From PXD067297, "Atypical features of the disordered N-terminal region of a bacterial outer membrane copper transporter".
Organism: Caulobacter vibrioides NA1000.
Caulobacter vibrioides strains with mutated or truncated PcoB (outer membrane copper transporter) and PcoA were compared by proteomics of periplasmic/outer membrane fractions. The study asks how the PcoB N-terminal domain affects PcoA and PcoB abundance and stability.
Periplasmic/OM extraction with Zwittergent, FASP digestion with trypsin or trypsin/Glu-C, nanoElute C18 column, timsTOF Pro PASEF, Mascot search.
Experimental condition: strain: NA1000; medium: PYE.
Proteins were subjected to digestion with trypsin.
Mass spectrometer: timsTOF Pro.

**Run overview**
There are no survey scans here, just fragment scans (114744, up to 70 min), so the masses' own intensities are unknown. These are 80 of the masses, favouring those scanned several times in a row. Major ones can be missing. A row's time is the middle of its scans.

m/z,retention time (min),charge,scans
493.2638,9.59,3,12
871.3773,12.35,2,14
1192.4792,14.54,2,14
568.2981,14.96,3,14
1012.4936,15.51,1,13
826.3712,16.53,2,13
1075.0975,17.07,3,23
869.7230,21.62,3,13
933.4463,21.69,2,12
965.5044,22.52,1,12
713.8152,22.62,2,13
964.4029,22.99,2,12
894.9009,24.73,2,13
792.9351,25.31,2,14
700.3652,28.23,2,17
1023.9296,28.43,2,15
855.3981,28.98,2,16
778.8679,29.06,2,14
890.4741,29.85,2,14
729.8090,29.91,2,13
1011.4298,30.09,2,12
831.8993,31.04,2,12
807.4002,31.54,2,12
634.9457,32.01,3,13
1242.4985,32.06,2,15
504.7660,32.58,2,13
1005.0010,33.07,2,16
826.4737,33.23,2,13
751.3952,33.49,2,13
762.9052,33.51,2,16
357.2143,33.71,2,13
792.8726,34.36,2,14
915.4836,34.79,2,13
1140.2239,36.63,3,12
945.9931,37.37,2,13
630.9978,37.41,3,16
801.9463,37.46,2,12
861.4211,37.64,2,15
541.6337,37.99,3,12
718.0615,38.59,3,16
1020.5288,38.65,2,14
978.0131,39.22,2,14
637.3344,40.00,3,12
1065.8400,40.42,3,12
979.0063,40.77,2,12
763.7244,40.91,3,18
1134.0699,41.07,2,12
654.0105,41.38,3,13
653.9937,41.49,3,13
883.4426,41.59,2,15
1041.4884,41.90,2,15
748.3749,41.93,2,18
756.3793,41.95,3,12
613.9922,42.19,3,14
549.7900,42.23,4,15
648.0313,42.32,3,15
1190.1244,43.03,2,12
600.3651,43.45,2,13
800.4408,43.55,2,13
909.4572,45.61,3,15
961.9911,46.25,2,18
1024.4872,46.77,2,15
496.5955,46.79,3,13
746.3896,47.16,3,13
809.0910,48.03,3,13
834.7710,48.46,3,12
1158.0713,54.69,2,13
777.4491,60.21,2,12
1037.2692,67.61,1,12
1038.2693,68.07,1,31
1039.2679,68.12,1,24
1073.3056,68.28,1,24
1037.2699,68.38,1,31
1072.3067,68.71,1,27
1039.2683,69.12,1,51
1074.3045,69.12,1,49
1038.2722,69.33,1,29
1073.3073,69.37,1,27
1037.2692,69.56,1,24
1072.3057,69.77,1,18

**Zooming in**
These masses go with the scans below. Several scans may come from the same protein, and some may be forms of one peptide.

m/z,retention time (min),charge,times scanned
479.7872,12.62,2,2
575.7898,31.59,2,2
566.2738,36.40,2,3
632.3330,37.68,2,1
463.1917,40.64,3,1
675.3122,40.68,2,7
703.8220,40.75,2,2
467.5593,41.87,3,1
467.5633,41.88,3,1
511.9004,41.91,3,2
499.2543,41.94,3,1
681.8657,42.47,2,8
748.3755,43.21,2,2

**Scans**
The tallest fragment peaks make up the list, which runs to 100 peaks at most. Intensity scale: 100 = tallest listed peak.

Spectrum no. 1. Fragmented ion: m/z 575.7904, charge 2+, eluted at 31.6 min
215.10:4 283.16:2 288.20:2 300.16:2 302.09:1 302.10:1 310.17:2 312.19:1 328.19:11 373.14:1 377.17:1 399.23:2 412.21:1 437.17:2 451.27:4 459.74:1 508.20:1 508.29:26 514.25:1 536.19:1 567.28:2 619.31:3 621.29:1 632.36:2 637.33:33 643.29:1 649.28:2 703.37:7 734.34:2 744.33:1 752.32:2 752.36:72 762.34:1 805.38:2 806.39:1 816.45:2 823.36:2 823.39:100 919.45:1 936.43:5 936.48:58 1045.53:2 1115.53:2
Candidate peptides: {"DVLADEGYIR": "secure, 99%"}
From: Small ribosomal subunit protein uS8 (rpsH, B8H4E8)
Annotation:
* 288.20 = y2 +IR
* 451.27 = y3 +Y
* 508.29 = y4 +G
* 637.33 = y5 +E
* 752.36 = y6 +D
* 823.39 = y7 +A
* 936.48 = y8 +L
* 215.10 = b2 +DV
* 328.19 = b3 +L
* 399.23 = b4 +A
* 514.25 = b5 +D
* 643.29 = b6 +E
* 734.34 = y6-H2O
* 805.38 = y7-H2O
* 919.45 = y8-NH3
* 310.17 = b3-H2O
* 300.16 = internal LAD
* 373.14 = internal ADEG

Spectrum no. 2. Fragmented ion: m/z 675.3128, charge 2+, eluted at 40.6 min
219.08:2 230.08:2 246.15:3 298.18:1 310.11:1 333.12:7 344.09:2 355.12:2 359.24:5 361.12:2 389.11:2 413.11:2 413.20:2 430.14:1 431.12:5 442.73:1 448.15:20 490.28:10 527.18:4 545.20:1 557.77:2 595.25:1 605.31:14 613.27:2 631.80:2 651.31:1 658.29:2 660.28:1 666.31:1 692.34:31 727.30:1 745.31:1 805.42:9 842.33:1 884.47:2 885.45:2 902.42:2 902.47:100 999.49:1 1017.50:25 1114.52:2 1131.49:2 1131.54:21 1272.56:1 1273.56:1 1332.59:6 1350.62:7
Candidate peptides: {"SMNDPLSDMIAR": "secure, 99%"}
From: Small ribosomal subunit protein uS8 (rpsH, B8H4E8)
Annotation:
* 246.15 = y2 +AR
* 359.24 = y3 +I
* 490.28 = y4 +M
* 605.31 = y5 +D
* 692.34 = y6 +S
* 805.42 = y7 +L
* 902.47 = y8 +P
* 1017.50 = y9 +D
* 1131.54 = y10 +N
* 631.80 = y11²⁺ +M
* 219.08 = b2 +SM
* 333.12 = b3 +N
* 448.15 = b4 +D
* 545.20 = b5 +P
* 658.29 = b6 +L
* 745.31 = b7 +S
* 884.47 = y8-H2O
* 885.45 = y8-NH3
* 442.73 = y8-H2O²⁺
* 999.49 = y9-H2O
* 1114.52 = y10-NH3
* 430.14 = b4-H2O
* 431.12 = b4-NH3
* 727.30 = b7-H2O
* 842.33 = b8-H2O
* 666.31 = parent-H2O²⁺
* 230.08 = internal ND
* 298.18 = internal PLS
* 361.12 = internal MND
* 413.20 = internal DPLS

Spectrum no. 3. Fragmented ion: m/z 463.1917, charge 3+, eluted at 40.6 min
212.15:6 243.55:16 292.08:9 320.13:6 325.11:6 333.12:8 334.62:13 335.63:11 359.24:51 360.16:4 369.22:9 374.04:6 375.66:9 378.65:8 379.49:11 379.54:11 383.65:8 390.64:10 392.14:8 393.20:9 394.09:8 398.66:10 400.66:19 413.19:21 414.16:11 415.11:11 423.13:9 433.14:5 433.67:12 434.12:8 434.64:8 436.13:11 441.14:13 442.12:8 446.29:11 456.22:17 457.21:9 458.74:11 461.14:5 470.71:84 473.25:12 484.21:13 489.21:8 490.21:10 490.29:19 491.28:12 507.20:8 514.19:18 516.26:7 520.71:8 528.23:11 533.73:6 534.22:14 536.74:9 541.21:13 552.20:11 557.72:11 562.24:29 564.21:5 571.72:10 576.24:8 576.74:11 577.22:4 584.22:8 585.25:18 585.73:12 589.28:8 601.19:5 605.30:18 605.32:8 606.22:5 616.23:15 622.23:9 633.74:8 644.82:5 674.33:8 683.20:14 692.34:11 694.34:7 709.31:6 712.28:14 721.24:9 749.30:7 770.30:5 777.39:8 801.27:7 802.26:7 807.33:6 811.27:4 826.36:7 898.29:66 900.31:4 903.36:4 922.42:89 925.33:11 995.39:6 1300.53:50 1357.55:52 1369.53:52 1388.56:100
Compared with scan 2, the neutral mass is about 37.94 Da heavier. Recurring here: scan 2's b3, y3, y4, y5 and y6.
Candidate peptides: {"SMNDPLSDMIAR + a calcium ion in place of two protons (+37.947 Da) (site open)": "probable, 90%"}
From: Small ribosomal subunit protein uS8 (rpsH, B8H4E8)
Annotation:
* 359.24 = y3 +IAR
* 490.29 = y4 +M
* 605.32 = y5 +D
* 692.34 = y6 +S
* 528.23 = y9²⁺ +D(ca)PL
* 585.25 = y10²⁺ +N
* 1300.53 = y11 +M
* 333.12 = b3 +SMN
* 898.29 = b8
* 473.25 = y4-NH3
* 674.33 = y6-H2O
* 576.24 = y10-H2O²⁺
* 576.74 = y10-NH3²⁺

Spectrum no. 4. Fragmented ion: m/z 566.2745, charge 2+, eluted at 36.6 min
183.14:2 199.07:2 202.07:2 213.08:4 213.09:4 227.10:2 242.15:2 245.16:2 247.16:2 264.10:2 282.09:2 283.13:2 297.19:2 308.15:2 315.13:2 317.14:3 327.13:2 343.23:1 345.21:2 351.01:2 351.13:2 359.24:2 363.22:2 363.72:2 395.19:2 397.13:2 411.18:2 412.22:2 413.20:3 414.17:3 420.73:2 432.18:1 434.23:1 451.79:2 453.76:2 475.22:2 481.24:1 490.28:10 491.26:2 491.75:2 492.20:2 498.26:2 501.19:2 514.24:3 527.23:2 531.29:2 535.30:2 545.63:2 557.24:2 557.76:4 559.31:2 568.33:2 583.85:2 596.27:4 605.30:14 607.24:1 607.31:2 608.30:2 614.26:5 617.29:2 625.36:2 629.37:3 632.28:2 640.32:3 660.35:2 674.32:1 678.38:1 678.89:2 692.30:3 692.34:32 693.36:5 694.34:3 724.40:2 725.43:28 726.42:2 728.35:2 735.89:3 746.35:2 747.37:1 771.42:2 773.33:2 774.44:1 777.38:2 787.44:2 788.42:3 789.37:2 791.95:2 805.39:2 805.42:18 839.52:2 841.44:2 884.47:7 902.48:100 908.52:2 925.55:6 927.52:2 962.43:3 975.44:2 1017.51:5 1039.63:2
Relative to scan 2, the neutral mass is about 218.08 Da lighter. Shared peaks include scan 2's y3, y4, y5, y6, y7, y8 and y9. Shifted by that mass: that scan's b5 to 327.13 (b3 here).
Candidate peptides: {"NDPLSDMIAR": "secure, 99%"}
From: Small ribosomal subunit protein uS8 (rpsH, B8H4E8)
Annotation:
* 359.24 = y3 +IAR
* 490.28 = y4 +M
* 605.30 = y5 +D
* 692.34 = y6 +S
* 805.42 = y7 +L
* 902.48 = y8 +P
* 1017.51 = y9 +D
* 327.13 = b3 +NDP
* 674.32 = y6-H2O
* 884.47 = y8-H2O
* 557.76 = parent-NH3²⁺
* 213.09 = internal DP
* 413.20 = internal DPLS

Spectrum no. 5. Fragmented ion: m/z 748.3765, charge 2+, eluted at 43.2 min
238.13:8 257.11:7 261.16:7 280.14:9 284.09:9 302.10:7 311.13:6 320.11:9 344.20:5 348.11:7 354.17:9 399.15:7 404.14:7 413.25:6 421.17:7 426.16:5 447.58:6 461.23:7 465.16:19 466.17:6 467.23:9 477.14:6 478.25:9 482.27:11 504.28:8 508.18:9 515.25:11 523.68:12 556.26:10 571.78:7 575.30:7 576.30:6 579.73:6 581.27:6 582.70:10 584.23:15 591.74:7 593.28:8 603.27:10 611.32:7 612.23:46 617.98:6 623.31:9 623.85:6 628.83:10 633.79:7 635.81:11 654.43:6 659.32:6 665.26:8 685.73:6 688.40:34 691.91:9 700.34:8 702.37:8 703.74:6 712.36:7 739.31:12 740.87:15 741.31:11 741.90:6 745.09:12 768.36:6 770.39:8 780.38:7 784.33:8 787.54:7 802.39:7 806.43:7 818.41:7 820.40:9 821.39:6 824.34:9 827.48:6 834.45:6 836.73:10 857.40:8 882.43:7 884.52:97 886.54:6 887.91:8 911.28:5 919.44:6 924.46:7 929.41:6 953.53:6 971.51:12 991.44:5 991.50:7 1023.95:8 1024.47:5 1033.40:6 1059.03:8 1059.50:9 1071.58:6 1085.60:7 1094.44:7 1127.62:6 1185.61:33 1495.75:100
Candidate peptides: {"YFDGEPVIAEISR": "probable, 90%"}
From: Small ribosomal subunit protein uS8 (rpsH, B8H4E8)
Annotation:
* 504.28 = y4
* 688.40 = y6 +IA
* 884.52 = y8 +PV
* 1185.61 = y11 +DGE
* 612.23 = b5
* 1495.75 = parent
* 284.09 = internal DGE-H2O
* 302.10 = internal DGE
* 399.15 = internal DGEP

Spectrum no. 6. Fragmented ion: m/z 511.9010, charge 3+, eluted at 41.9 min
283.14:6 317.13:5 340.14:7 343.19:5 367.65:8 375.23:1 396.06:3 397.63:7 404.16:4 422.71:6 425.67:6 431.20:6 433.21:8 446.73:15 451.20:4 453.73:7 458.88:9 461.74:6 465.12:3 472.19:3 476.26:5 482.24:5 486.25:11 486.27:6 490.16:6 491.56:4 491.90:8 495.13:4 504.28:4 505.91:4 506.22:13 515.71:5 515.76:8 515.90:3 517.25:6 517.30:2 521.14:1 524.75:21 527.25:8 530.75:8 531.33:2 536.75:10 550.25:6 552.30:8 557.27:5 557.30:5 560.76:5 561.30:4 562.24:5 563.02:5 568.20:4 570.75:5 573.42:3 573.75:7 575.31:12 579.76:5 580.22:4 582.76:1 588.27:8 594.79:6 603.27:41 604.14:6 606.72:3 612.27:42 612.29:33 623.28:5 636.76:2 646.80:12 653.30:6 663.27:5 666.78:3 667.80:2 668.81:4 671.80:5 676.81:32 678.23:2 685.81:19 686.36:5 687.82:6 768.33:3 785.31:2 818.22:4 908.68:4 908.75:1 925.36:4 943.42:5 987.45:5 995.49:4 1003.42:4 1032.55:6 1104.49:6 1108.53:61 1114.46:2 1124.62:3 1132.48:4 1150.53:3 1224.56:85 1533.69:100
Candidate peptides: {"YFDGEPVIAEISR and a calcium ion in place of two protons (+37.947 Da), position not fixed by the fragments": "probable, 90%"}
From: Small ribosomal subunit protein uS8 (rpsH, B8H4E8)
Annotation:
* 375.23 = y3 +ISR
* 504.28 = y4 +E
* 575.31 = y5 +A
* 1108.53 = y10
* 612.29 = y11²⁺ +D
* 685.81 = y12²⁺ +F
* 486.27 = y4-H2O
* 557.30 = y5-H2O
* 517.25 = y9-H2O²⁺
* 603.27 = y11-H2O²⁺
* 676.81 = y12-H2O²⁺
* 283.14 = a2
* 506.22 = parent-NH3³⁺
* 1533.69 = parent

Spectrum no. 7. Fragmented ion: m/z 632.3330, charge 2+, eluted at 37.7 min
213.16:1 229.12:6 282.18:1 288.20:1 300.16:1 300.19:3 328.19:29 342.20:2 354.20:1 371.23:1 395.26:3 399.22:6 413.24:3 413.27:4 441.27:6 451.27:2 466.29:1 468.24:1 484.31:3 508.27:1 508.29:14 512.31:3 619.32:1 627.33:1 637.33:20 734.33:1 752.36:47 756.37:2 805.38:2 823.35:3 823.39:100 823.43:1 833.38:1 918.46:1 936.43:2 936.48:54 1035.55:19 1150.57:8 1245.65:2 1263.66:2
Compared with scan 1, the neutral mass is about 113.09 Da heavier. The peaks in common include that scan's y2, y3, y4, y5, y6, y7 and y8. Shifted by that mass: scan 1's b2 to 328.19 (b3 here), b3 to 441.27 (b4 here), b4 to 512.31 (b5 here), b5 to 627.33 (b6 here), b6 to 756.37 (b7 here).
Candidate peptides: {"LDVLADEGYIR": "secure, 99%"}
From: Small ribosomal subunit protein uS8 (rpsH, B8H4E8)
Annotation:
* 288.20 = y2 +IR
* 451.27 = y3 +Y
* 508.29 = y4 +G
* 637.33 = y5 +E
* 752.36 = y6 +D
* 823.39 = y7 +A
* 936.48 = y8 +L
* 1035.55 = y9 +V
* 1150.57 = y10 +D
* 229.12 = b2 +LD
* 328.19 = b3 +V
* 441.27 = b4 +L
* 512.31 = b5 +A
* 627.33 = b6 +D
* 756.37 = b7 +E
* 619.32 = y5-H2O
* 805.38 = y7-H2O
* 918.46 = y8-H2O
* 300.19 = a3
* 413.27 = a4
* 484.31 = a5
* 1263.66 = parent
* 213.16 = internal VL
* 300.16 = internal LAD
* 399.22 = internal DVLA

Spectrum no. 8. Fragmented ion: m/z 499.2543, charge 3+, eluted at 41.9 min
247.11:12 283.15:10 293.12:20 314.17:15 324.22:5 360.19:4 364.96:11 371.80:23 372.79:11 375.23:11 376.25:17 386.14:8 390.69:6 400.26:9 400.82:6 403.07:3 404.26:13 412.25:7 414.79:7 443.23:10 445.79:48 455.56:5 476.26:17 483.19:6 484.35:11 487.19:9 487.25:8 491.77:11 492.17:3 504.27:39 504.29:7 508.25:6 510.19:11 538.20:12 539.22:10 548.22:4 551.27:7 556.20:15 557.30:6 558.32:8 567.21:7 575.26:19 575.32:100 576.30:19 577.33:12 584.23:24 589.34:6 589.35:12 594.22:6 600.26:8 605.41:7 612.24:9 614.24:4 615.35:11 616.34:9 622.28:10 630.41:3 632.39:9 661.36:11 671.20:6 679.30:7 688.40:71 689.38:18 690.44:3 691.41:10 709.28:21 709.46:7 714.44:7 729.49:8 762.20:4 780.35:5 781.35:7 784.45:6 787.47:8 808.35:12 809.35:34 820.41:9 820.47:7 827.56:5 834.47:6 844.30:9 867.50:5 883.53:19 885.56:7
Same neutral mass as scan 5, in a different charge state. Recurring here: that scan's b5, y4 and y6.
Candidate peptides: {"YFDGEPVIAEISR": "secure, 99%"}
From: Small ribosomal subunit protein uS8 (rpsH, B8H4E8)
Annotation:
* 504.27 = y4
* 575.32 = y5 +A
* 688.40 = y6 +I
* 787.47 = y7 +V
* 483.19 = b4
* 612.24 = b5 +E
* 709.28 = b6 +P
* 808.35 = b7 +V
* 487.25 = y4-NH3
* 557.30 = y5-H2O
* 867.50 = y8-NH3
* 594.22 = b5-H2O
* 283.15 = a2
* 584.23 = a5
* 314.17 = internal IAE

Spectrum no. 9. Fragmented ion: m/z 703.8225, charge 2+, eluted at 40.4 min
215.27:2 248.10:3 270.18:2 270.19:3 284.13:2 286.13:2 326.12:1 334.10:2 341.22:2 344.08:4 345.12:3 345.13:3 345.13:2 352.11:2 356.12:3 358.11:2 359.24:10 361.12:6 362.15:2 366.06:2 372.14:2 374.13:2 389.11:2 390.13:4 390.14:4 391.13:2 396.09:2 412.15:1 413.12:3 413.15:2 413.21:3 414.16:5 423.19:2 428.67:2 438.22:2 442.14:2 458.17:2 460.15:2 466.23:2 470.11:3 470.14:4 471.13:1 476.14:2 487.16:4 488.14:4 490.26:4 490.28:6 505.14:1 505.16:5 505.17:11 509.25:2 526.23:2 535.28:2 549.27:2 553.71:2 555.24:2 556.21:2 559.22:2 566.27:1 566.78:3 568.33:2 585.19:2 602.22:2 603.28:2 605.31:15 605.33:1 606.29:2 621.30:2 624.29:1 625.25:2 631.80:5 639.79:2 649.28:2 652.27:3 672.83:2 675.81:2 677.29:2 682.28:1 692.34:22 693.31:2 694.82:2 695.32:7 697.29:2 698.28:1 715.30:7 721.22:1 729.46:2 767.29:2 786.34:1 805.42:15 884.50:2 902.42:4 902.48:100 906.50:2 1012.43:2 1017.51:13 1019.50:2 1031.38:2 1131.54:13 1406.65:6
Compared with scan 2, this peptide measures about 57.02 Da heavier. The peaks in common include that scan's y3, y4, y5, y6, y7, y8, y10 and y11²⁺. Shifted by that mass: that scan's b3 to 390.14, b4 to 505.17, b5 to 602.22, b6 to 715.30.
Candidate peptides: {"(cam)-SMNDPLSDMIAR": "favoured, 75%"}
From: Small ribosomal subunit protein uS8 (rpsH, B8H4E8), if the peptide is right
Annotation:
* 359.24 = y3 +IAR
* 490.28 = y4 +M
* 605.31 = y5 +D
* 692.34 = y6 +S
* 805.42 = y7 +L
* 902.48 = y8 +P
* 509.25 = y9²⁺ +D
* 1131.54 = y10 +N
* 631.80 = y11²⁺ +M
* 390.14 = b3 +(cam)-SMN
* 505.17 = b4 +D
* 602.22 = b5 +P
* 715.30 = b6 +L
* 487.16 = b4-H2O
* 488.14 = b4-NH3
* 585.19 = b5-NH3
* 697.29 = b6-H2O
* 698.28 = b6-NH3
* 1031.38 = b9-NH3
* 362.15 = a3
* 694.82 = parent-H2O²⁺
* 334.10 = internal SDM
* 361.12 = internal MND
* 413.21 = internal DPLS
* 458.17 = internal MNDP

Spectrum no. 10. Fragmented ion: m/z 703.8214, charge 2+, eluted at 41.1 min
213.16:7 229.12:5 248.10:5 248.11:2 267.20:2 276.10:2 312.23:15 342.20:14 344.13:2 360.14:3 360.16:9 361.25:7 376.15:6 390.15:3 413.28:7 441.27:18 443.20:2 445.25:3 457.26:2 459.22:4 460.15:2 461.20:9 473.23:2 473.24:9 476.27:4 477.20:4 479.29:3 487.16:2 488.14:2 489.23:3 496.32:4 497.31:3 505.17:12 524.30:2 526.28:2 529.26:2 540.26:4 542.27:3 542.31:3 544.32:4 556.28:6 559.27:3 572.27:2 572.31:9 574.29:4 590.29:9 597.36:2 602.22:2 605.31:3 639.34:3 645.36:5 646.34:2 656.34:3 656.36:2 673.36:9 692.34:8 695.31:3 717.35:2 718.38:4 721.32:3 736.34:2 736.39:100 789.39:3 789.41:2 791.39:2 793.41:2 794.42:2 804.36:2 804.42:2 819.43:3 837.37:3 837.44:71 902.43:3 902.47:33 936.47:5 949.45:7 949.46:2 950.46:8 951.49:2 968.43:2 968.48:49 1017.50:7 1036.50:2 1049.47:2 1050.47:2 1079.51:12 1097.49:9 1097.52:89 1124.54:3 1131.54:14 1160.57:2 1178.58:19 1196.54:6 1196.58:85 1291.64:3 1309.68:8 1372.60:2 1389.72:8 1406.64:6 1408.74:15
Candidate peptides: {"SM(cam)NDPLSDMIAR": "outside chance, 15%", "(cam)-SMNDPLSDMIAR": "outside chance, 15%"}
From: Small ribosomal subunit protein uS8 (rpsH, B8H4E8), if the peptide is right
Annotation, assuming the first:
* 605.31 = y5
* 692.34 = y6 +S
* 902.47 = y8 +PL
* 1017.50 = y9 +D
* 1131.54 = y10 +N
* 276.10 = b2 +SM(cam)
* 390.15 = b3 +N
* 505.17 = b4 +D
* 602.22 = b5 +P
* 487.16 = b4-H2O
* 488.14 = b4-NH3
* 248.11 = a2
* 695.31 = parent-NH3²⁺
* 1406.64 = parent

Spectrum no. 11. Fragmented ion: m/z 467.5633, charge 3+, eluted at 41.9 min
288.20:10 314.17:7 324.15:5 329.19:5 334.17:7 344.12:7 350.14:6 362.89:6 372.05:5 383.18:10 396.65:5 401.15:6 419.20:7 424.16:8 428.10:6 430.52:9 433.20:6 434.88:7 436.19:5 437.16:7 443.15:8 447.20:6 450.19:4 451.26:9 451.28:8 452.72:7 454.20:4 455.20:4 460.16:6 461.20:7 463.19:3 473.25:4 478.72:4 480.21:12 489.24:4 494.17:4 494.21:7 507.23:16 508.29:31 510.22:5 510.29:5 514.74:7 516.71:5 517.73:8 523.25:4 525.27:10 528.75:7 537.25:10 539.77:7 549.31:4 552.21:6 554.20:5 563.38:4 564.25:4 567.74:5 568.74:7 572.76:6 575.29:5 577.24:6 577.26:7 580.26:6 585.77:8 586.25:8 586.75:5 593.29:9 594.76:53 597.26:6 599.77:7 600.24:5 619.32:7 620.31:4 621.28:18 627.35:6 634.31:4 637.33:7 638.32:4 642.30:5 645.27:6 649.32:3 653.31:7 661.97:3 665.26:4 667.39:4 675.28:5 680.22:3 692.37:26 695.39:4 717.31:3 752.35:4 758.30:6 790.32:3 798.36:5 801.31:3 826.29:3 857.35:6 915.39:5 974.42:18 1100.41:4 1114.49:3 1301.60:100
Relative to scan 7, this peptide measures about 137.02 Da heavier. The peaks in common include scan 7's y2, y3, y4 and y5.
Candidate peptides: {"VLDVLADEGYIR plus a potassium ion in place of a proton (+37.956 Da), site not determined": "probable, 90%"}
From: Small ribosomal subunit protein uS8 (rpsH, B8H4E8)
Annotation:
* 288.20 = y2 +IR
* 451.28 = y3 +Y
* 508.29 = y4 +G
* 637.33 = y5 +E
* 790.32 = y6 +D(k)
* 974.42 = y8 +LA
* 537.25 = y9²⁺ +V
* 594.76 = y10²⁺ +D
* 1301.60 = y11 +L
* 619.32 = y5-H2O
* 620.31 = y5-NH3
* 478.72 = y8-H2O²⁺
* 585.77 = y10-H2O²⁺
* 586.25 = y10-NH3²⁺
* 642.30 = y11-H2O²⁺

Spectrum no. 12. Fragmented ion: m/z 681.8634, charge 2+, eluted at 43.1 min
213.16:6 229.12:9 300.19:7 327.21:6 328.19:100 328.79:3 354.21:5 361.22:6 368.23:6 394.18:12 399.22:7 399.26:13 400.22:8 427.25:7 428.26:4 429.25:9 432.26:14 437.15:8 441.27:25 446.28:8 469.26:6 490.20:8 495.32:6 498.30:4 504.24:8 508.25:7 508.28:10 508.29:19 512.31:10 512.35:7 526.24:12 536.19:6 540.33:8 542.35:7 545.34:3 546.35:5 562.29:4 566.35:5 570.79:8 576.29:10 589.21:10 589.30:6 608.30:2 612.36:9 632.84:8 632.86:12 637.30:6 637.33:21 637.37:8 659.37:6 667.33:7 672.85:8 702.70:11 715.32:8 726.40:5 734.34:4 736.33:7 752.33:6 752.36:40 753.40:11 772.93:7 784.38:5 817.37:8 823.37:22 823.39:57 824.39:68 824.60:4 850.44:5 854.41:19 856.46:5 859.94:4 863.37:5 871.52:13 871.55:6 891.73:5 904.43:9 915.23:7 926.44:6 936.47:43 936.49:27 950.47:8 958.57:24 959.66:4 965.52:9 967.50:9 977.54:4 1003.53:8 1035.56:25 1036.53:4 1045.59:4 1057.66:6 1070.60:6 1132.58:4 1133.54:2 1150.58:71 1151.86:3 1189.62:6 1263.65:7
Relative to scan 11, this peptide measures about 37.96 Da lighter. Shared peaks include that scan's y4 and y5. Shifted by that mass: that scan's y6 to 752.36, y8 to 936.47, y11 to 1263.65.
Candidate peptides: {"VLDVLADEGYIR": "secure, 99%"}
From: Small ribosomal subunit protein uS8 (rpsH, B8H4E8)
Annotation:
* 508.29 = y4
* 637.33 = y5 +E
* 752.36 = y6 +D
* 823.39 = y7 +A
* 936.47 = y8 +L
* 1035.56 = y9 +V
* 1150.58 = y10 +D
* 1263.65 = y11 +L
* 213.16 = b2 +VL
* 328.19 = b3 +D
* 427.25 = b4 +V
* 540.33 = b5 +L
* 726.40 = b7 +AD
* 734.34 = y6-H2O
* 1132.58 = y10-H2O
* 1133.54 = y10-NH3
* 300.19 = a3
* 399.26 = a4
* 672.85 = parent-H2O²⁺
* 441.27 = internal LDVL

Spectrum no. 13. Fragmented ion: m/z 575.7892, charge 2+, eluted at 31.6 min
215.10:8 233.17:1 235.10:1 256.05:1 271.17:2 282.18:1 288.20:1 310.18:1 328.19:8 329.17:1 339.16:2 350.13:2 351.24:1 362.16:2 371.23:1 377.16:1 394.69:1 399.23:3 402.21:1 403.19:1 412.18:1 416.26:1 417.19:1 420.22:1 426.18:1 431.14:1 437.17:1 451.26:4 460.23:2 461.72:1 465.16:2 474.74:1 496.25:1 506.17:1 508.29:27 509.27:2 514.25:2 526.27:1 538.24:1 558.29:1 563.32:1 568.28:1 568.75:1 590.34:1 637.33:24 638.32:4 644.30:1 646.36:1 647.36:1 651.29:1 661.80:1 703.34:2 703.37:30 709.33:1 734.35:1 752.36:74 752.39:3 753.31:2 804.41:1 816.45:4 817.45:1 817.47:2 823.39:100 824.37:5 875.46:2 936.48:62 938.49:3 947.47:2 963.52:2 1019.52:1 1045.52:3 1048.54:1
The same precursor as scan 1 and at about the same time. The peaks in common include scan 1's b5, y2, y3, y4, y5, y6, y7 and y8.
Candidate peptides: {"DVLADEGYIR": "secure, 99%"}
From: Small ribosomal subunit protein uS8 (rpsH, B8H4E8)
Annotation:
* 288.20 = y2 +IR
* 451.26 = y3 +Y
* 508.29 = y4 +G
* 637.33 = y5 +E
* 752.36 = y6 +D
* 823.39 = y7 +A
* 936.48 = y8 +L
* 215.10 = b2 +DV
* 328.19 = b3 +L
* 399.23 = b4 +A
* 514.25 = b5 +D
* 271.17 = y2-NH3
* 734.35 = y6-H2O
* 460.23 = y8-NH3²⁺
* 509.27 = y9-H2O²⁺
* 310.18 = b3-H2O
* 371.23 = a4
* 350.13 = internal EGY
* 465.16 = internal DEGY

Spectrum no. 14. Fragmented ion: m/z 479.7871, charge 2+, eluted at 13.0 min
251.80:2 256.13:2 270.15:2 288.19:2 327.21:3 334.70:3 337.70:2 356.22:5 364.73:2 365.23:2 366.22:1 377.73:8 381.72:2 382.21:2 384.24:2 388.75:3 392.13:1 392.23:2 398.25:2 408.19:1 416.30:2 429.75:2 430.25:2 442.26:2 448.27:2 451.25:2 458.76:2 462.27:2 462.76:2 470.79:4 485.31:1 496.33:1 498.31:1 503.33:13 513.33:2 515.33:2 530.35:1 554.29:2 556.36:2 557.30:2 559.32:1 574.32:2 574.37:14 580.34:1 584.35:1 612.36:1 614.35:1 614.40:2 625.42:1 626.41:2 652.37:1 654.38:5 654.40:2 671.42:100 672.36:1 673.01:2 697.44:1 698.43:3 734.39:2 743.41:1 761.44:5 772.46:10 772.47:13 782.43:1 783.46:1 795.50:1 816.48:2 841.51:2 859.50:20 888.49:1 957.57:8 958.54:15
Candidate peptides: {"VSTPASKLR": "secure, 99%"}
From: Small ribosomal subunit protein uS8 (rpsH, B8H4E8)
Annotation:
* 416.30 = y3 +KLR
* 503.33 = y4 +S
* 574.37 = y5 +A
* 671.42 = y6 +P
* 772.47 = y7 +T
* 859.50 = y8 +S
* 430.25 = y8²⁺
* 556.36 = y5-H2O
* 654.40 = y6-NH3
* 327.21 = y6-H2O²⁺
* 377.73 = y7-H2O²⁺
* 270.15 = b3-H2O
* 470.79 = parent-H2O²⁺
* 256.13 = internal PAS

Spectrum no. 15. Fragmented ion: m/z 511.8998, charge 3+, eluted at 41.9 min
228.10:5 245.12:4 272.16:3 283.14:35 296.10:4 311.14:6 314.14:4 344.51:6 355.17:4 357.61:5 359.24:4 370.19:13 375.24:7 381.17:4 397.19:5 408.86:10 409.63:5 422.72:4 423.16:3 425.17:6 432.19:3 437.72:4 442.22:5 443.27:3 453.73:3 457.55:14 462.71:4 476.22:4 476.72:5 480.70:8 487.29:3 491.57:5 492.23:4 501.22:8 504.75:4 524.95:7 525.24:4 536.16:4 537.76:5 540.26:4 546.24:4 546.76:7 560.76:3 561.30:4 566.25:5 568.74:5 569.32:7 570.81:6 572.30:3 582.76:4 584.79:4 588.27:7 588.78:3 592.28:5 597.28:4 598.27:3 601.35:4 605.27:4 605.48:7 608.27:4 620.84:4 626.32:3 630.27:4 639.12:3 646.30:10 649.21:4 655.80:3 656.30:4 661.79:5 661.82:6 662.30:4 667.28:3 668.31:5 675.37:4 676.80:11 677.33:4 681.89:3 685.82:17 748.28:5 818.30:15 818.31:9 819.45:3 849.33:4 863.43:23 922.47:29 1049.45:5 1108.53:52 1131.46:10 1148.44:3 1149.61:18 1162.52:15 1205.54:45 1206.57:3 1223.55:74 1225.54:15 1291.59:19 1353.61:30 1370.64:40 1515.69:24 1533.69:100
Candidate peptides: unknown

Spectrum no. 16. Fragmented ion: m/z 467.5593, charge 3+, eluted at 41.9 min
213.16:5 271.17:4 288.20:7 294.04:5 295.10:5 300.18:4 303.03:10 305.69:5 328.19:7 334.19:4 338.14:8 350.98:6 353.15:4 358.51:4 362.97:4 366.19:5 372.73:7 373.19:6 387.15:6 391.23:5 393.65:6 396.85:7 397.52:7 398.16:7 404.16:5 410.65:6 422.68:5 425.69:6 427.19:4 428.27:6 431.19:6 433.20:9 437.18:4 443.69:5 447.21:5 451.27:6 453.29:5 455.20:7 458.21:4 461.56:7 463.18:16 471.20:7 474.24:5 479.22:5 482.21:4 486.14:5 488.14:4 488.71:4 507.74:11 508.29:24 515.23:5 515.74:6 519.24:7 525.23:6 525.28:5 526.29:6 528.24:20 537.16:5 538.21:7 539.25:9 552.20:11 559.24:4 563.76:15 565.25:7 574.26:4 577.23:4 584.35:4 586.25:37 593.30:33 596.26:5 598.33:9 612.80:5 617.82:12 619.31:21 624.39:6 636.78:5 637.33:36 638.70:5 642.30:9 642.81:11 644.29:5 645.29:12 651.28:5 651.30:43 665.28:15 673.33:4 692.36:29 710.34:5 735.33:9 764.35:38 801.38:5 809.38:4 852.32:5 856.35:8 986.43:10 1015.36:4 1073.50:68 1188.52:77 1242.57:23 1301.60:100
Against scan 12, the neutral mass is about 37.94 Da heavier. The peaks in common include that scan's b2, b3, y4 and y5. Shifted by that mass: scan 12's b7 to 764.35, y9 to 1073.50, y10 to 1188.52, y11 to 1301.60.
Candidate peptides: {"VLDVLADEGYIR + a calcium ion in place of two protons (+37.947 Da) (site open)": "probable, 85%"}
From: Small ribosomal subunit protein uS8 (rpsH, B8H4E8)
Annotation:
* 451.27 = y3 +YIR
* 508.29 = y4 +G
* 637.33 = y5 +E
* 1073.50 = y9
* 1188.52 = y10 +D
* 1301.60 = y11 +L
* 651.30 = y11²⁺
* 213.16 = b2 +VL
* 328.19 = b3 +D
* 764.35 = b7
* 271.17 = y2-NH3
* 619.31 = y5-H2O
* 528.24 = y9-H2O²⁺
* 586.25 = y10-NH3²⁺
* 642.30 = y11-H2O²⁺
* 461.56 = parent-H2O³⁺

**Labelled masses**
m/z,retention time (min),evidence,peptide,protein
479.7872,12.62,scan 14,VSTPASKLR,rpsH
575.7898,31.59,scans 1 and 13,DVLADEGYIR,rpsH
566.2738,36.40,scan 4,NDPLSDMIAR,rpsH
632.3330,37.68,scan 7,LDVLADEGYIR,rpsH
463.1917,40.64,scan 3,"SMNDPLSDMIAR plus a calcium ion in place of two protons (+37.947 Da), site not determined",rpsH
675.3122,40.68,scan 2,SMNDPLSDMIAR,rpsH
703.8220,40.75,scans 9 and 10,(cam)-SMNDPLSDMIAR (uncertain),"rpsH, if the peptide is right"
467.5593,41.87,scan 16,VLDVLADEGYIR with a calcium ion in place of two protons (+37.947 Da) (unlocalised),rpsH
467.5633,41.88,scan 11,VLDVLADEGYIR with a potassium ion in place of a proton (+37.956 Da) (unlocalised),rpsH
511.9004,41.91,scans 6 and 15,YFDGEPVIAEISR with a calcium ion in place of two protons (+37.947 Da) (unlocalised),rpsH
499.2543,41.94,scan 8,YFDGEPVIAEISR,rpsH
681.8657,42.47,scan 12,VLDVLADEGYIR,rpsH
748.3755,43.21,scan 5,YFDGEPVIAEISR,rpsH

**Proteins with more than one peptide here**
- Scans 1, 2, 3, 4, 5, 6, 7, 8, 11, 12, 13, 14 and 16: 7 peptides of Small ribosomal subunit protein uS8 (rpsH, B8H4E8). These scans cover residues 2-13, 25-33, 36-47 and 67-79 of its 132 residues. Scans 9 and 10 may belong here too.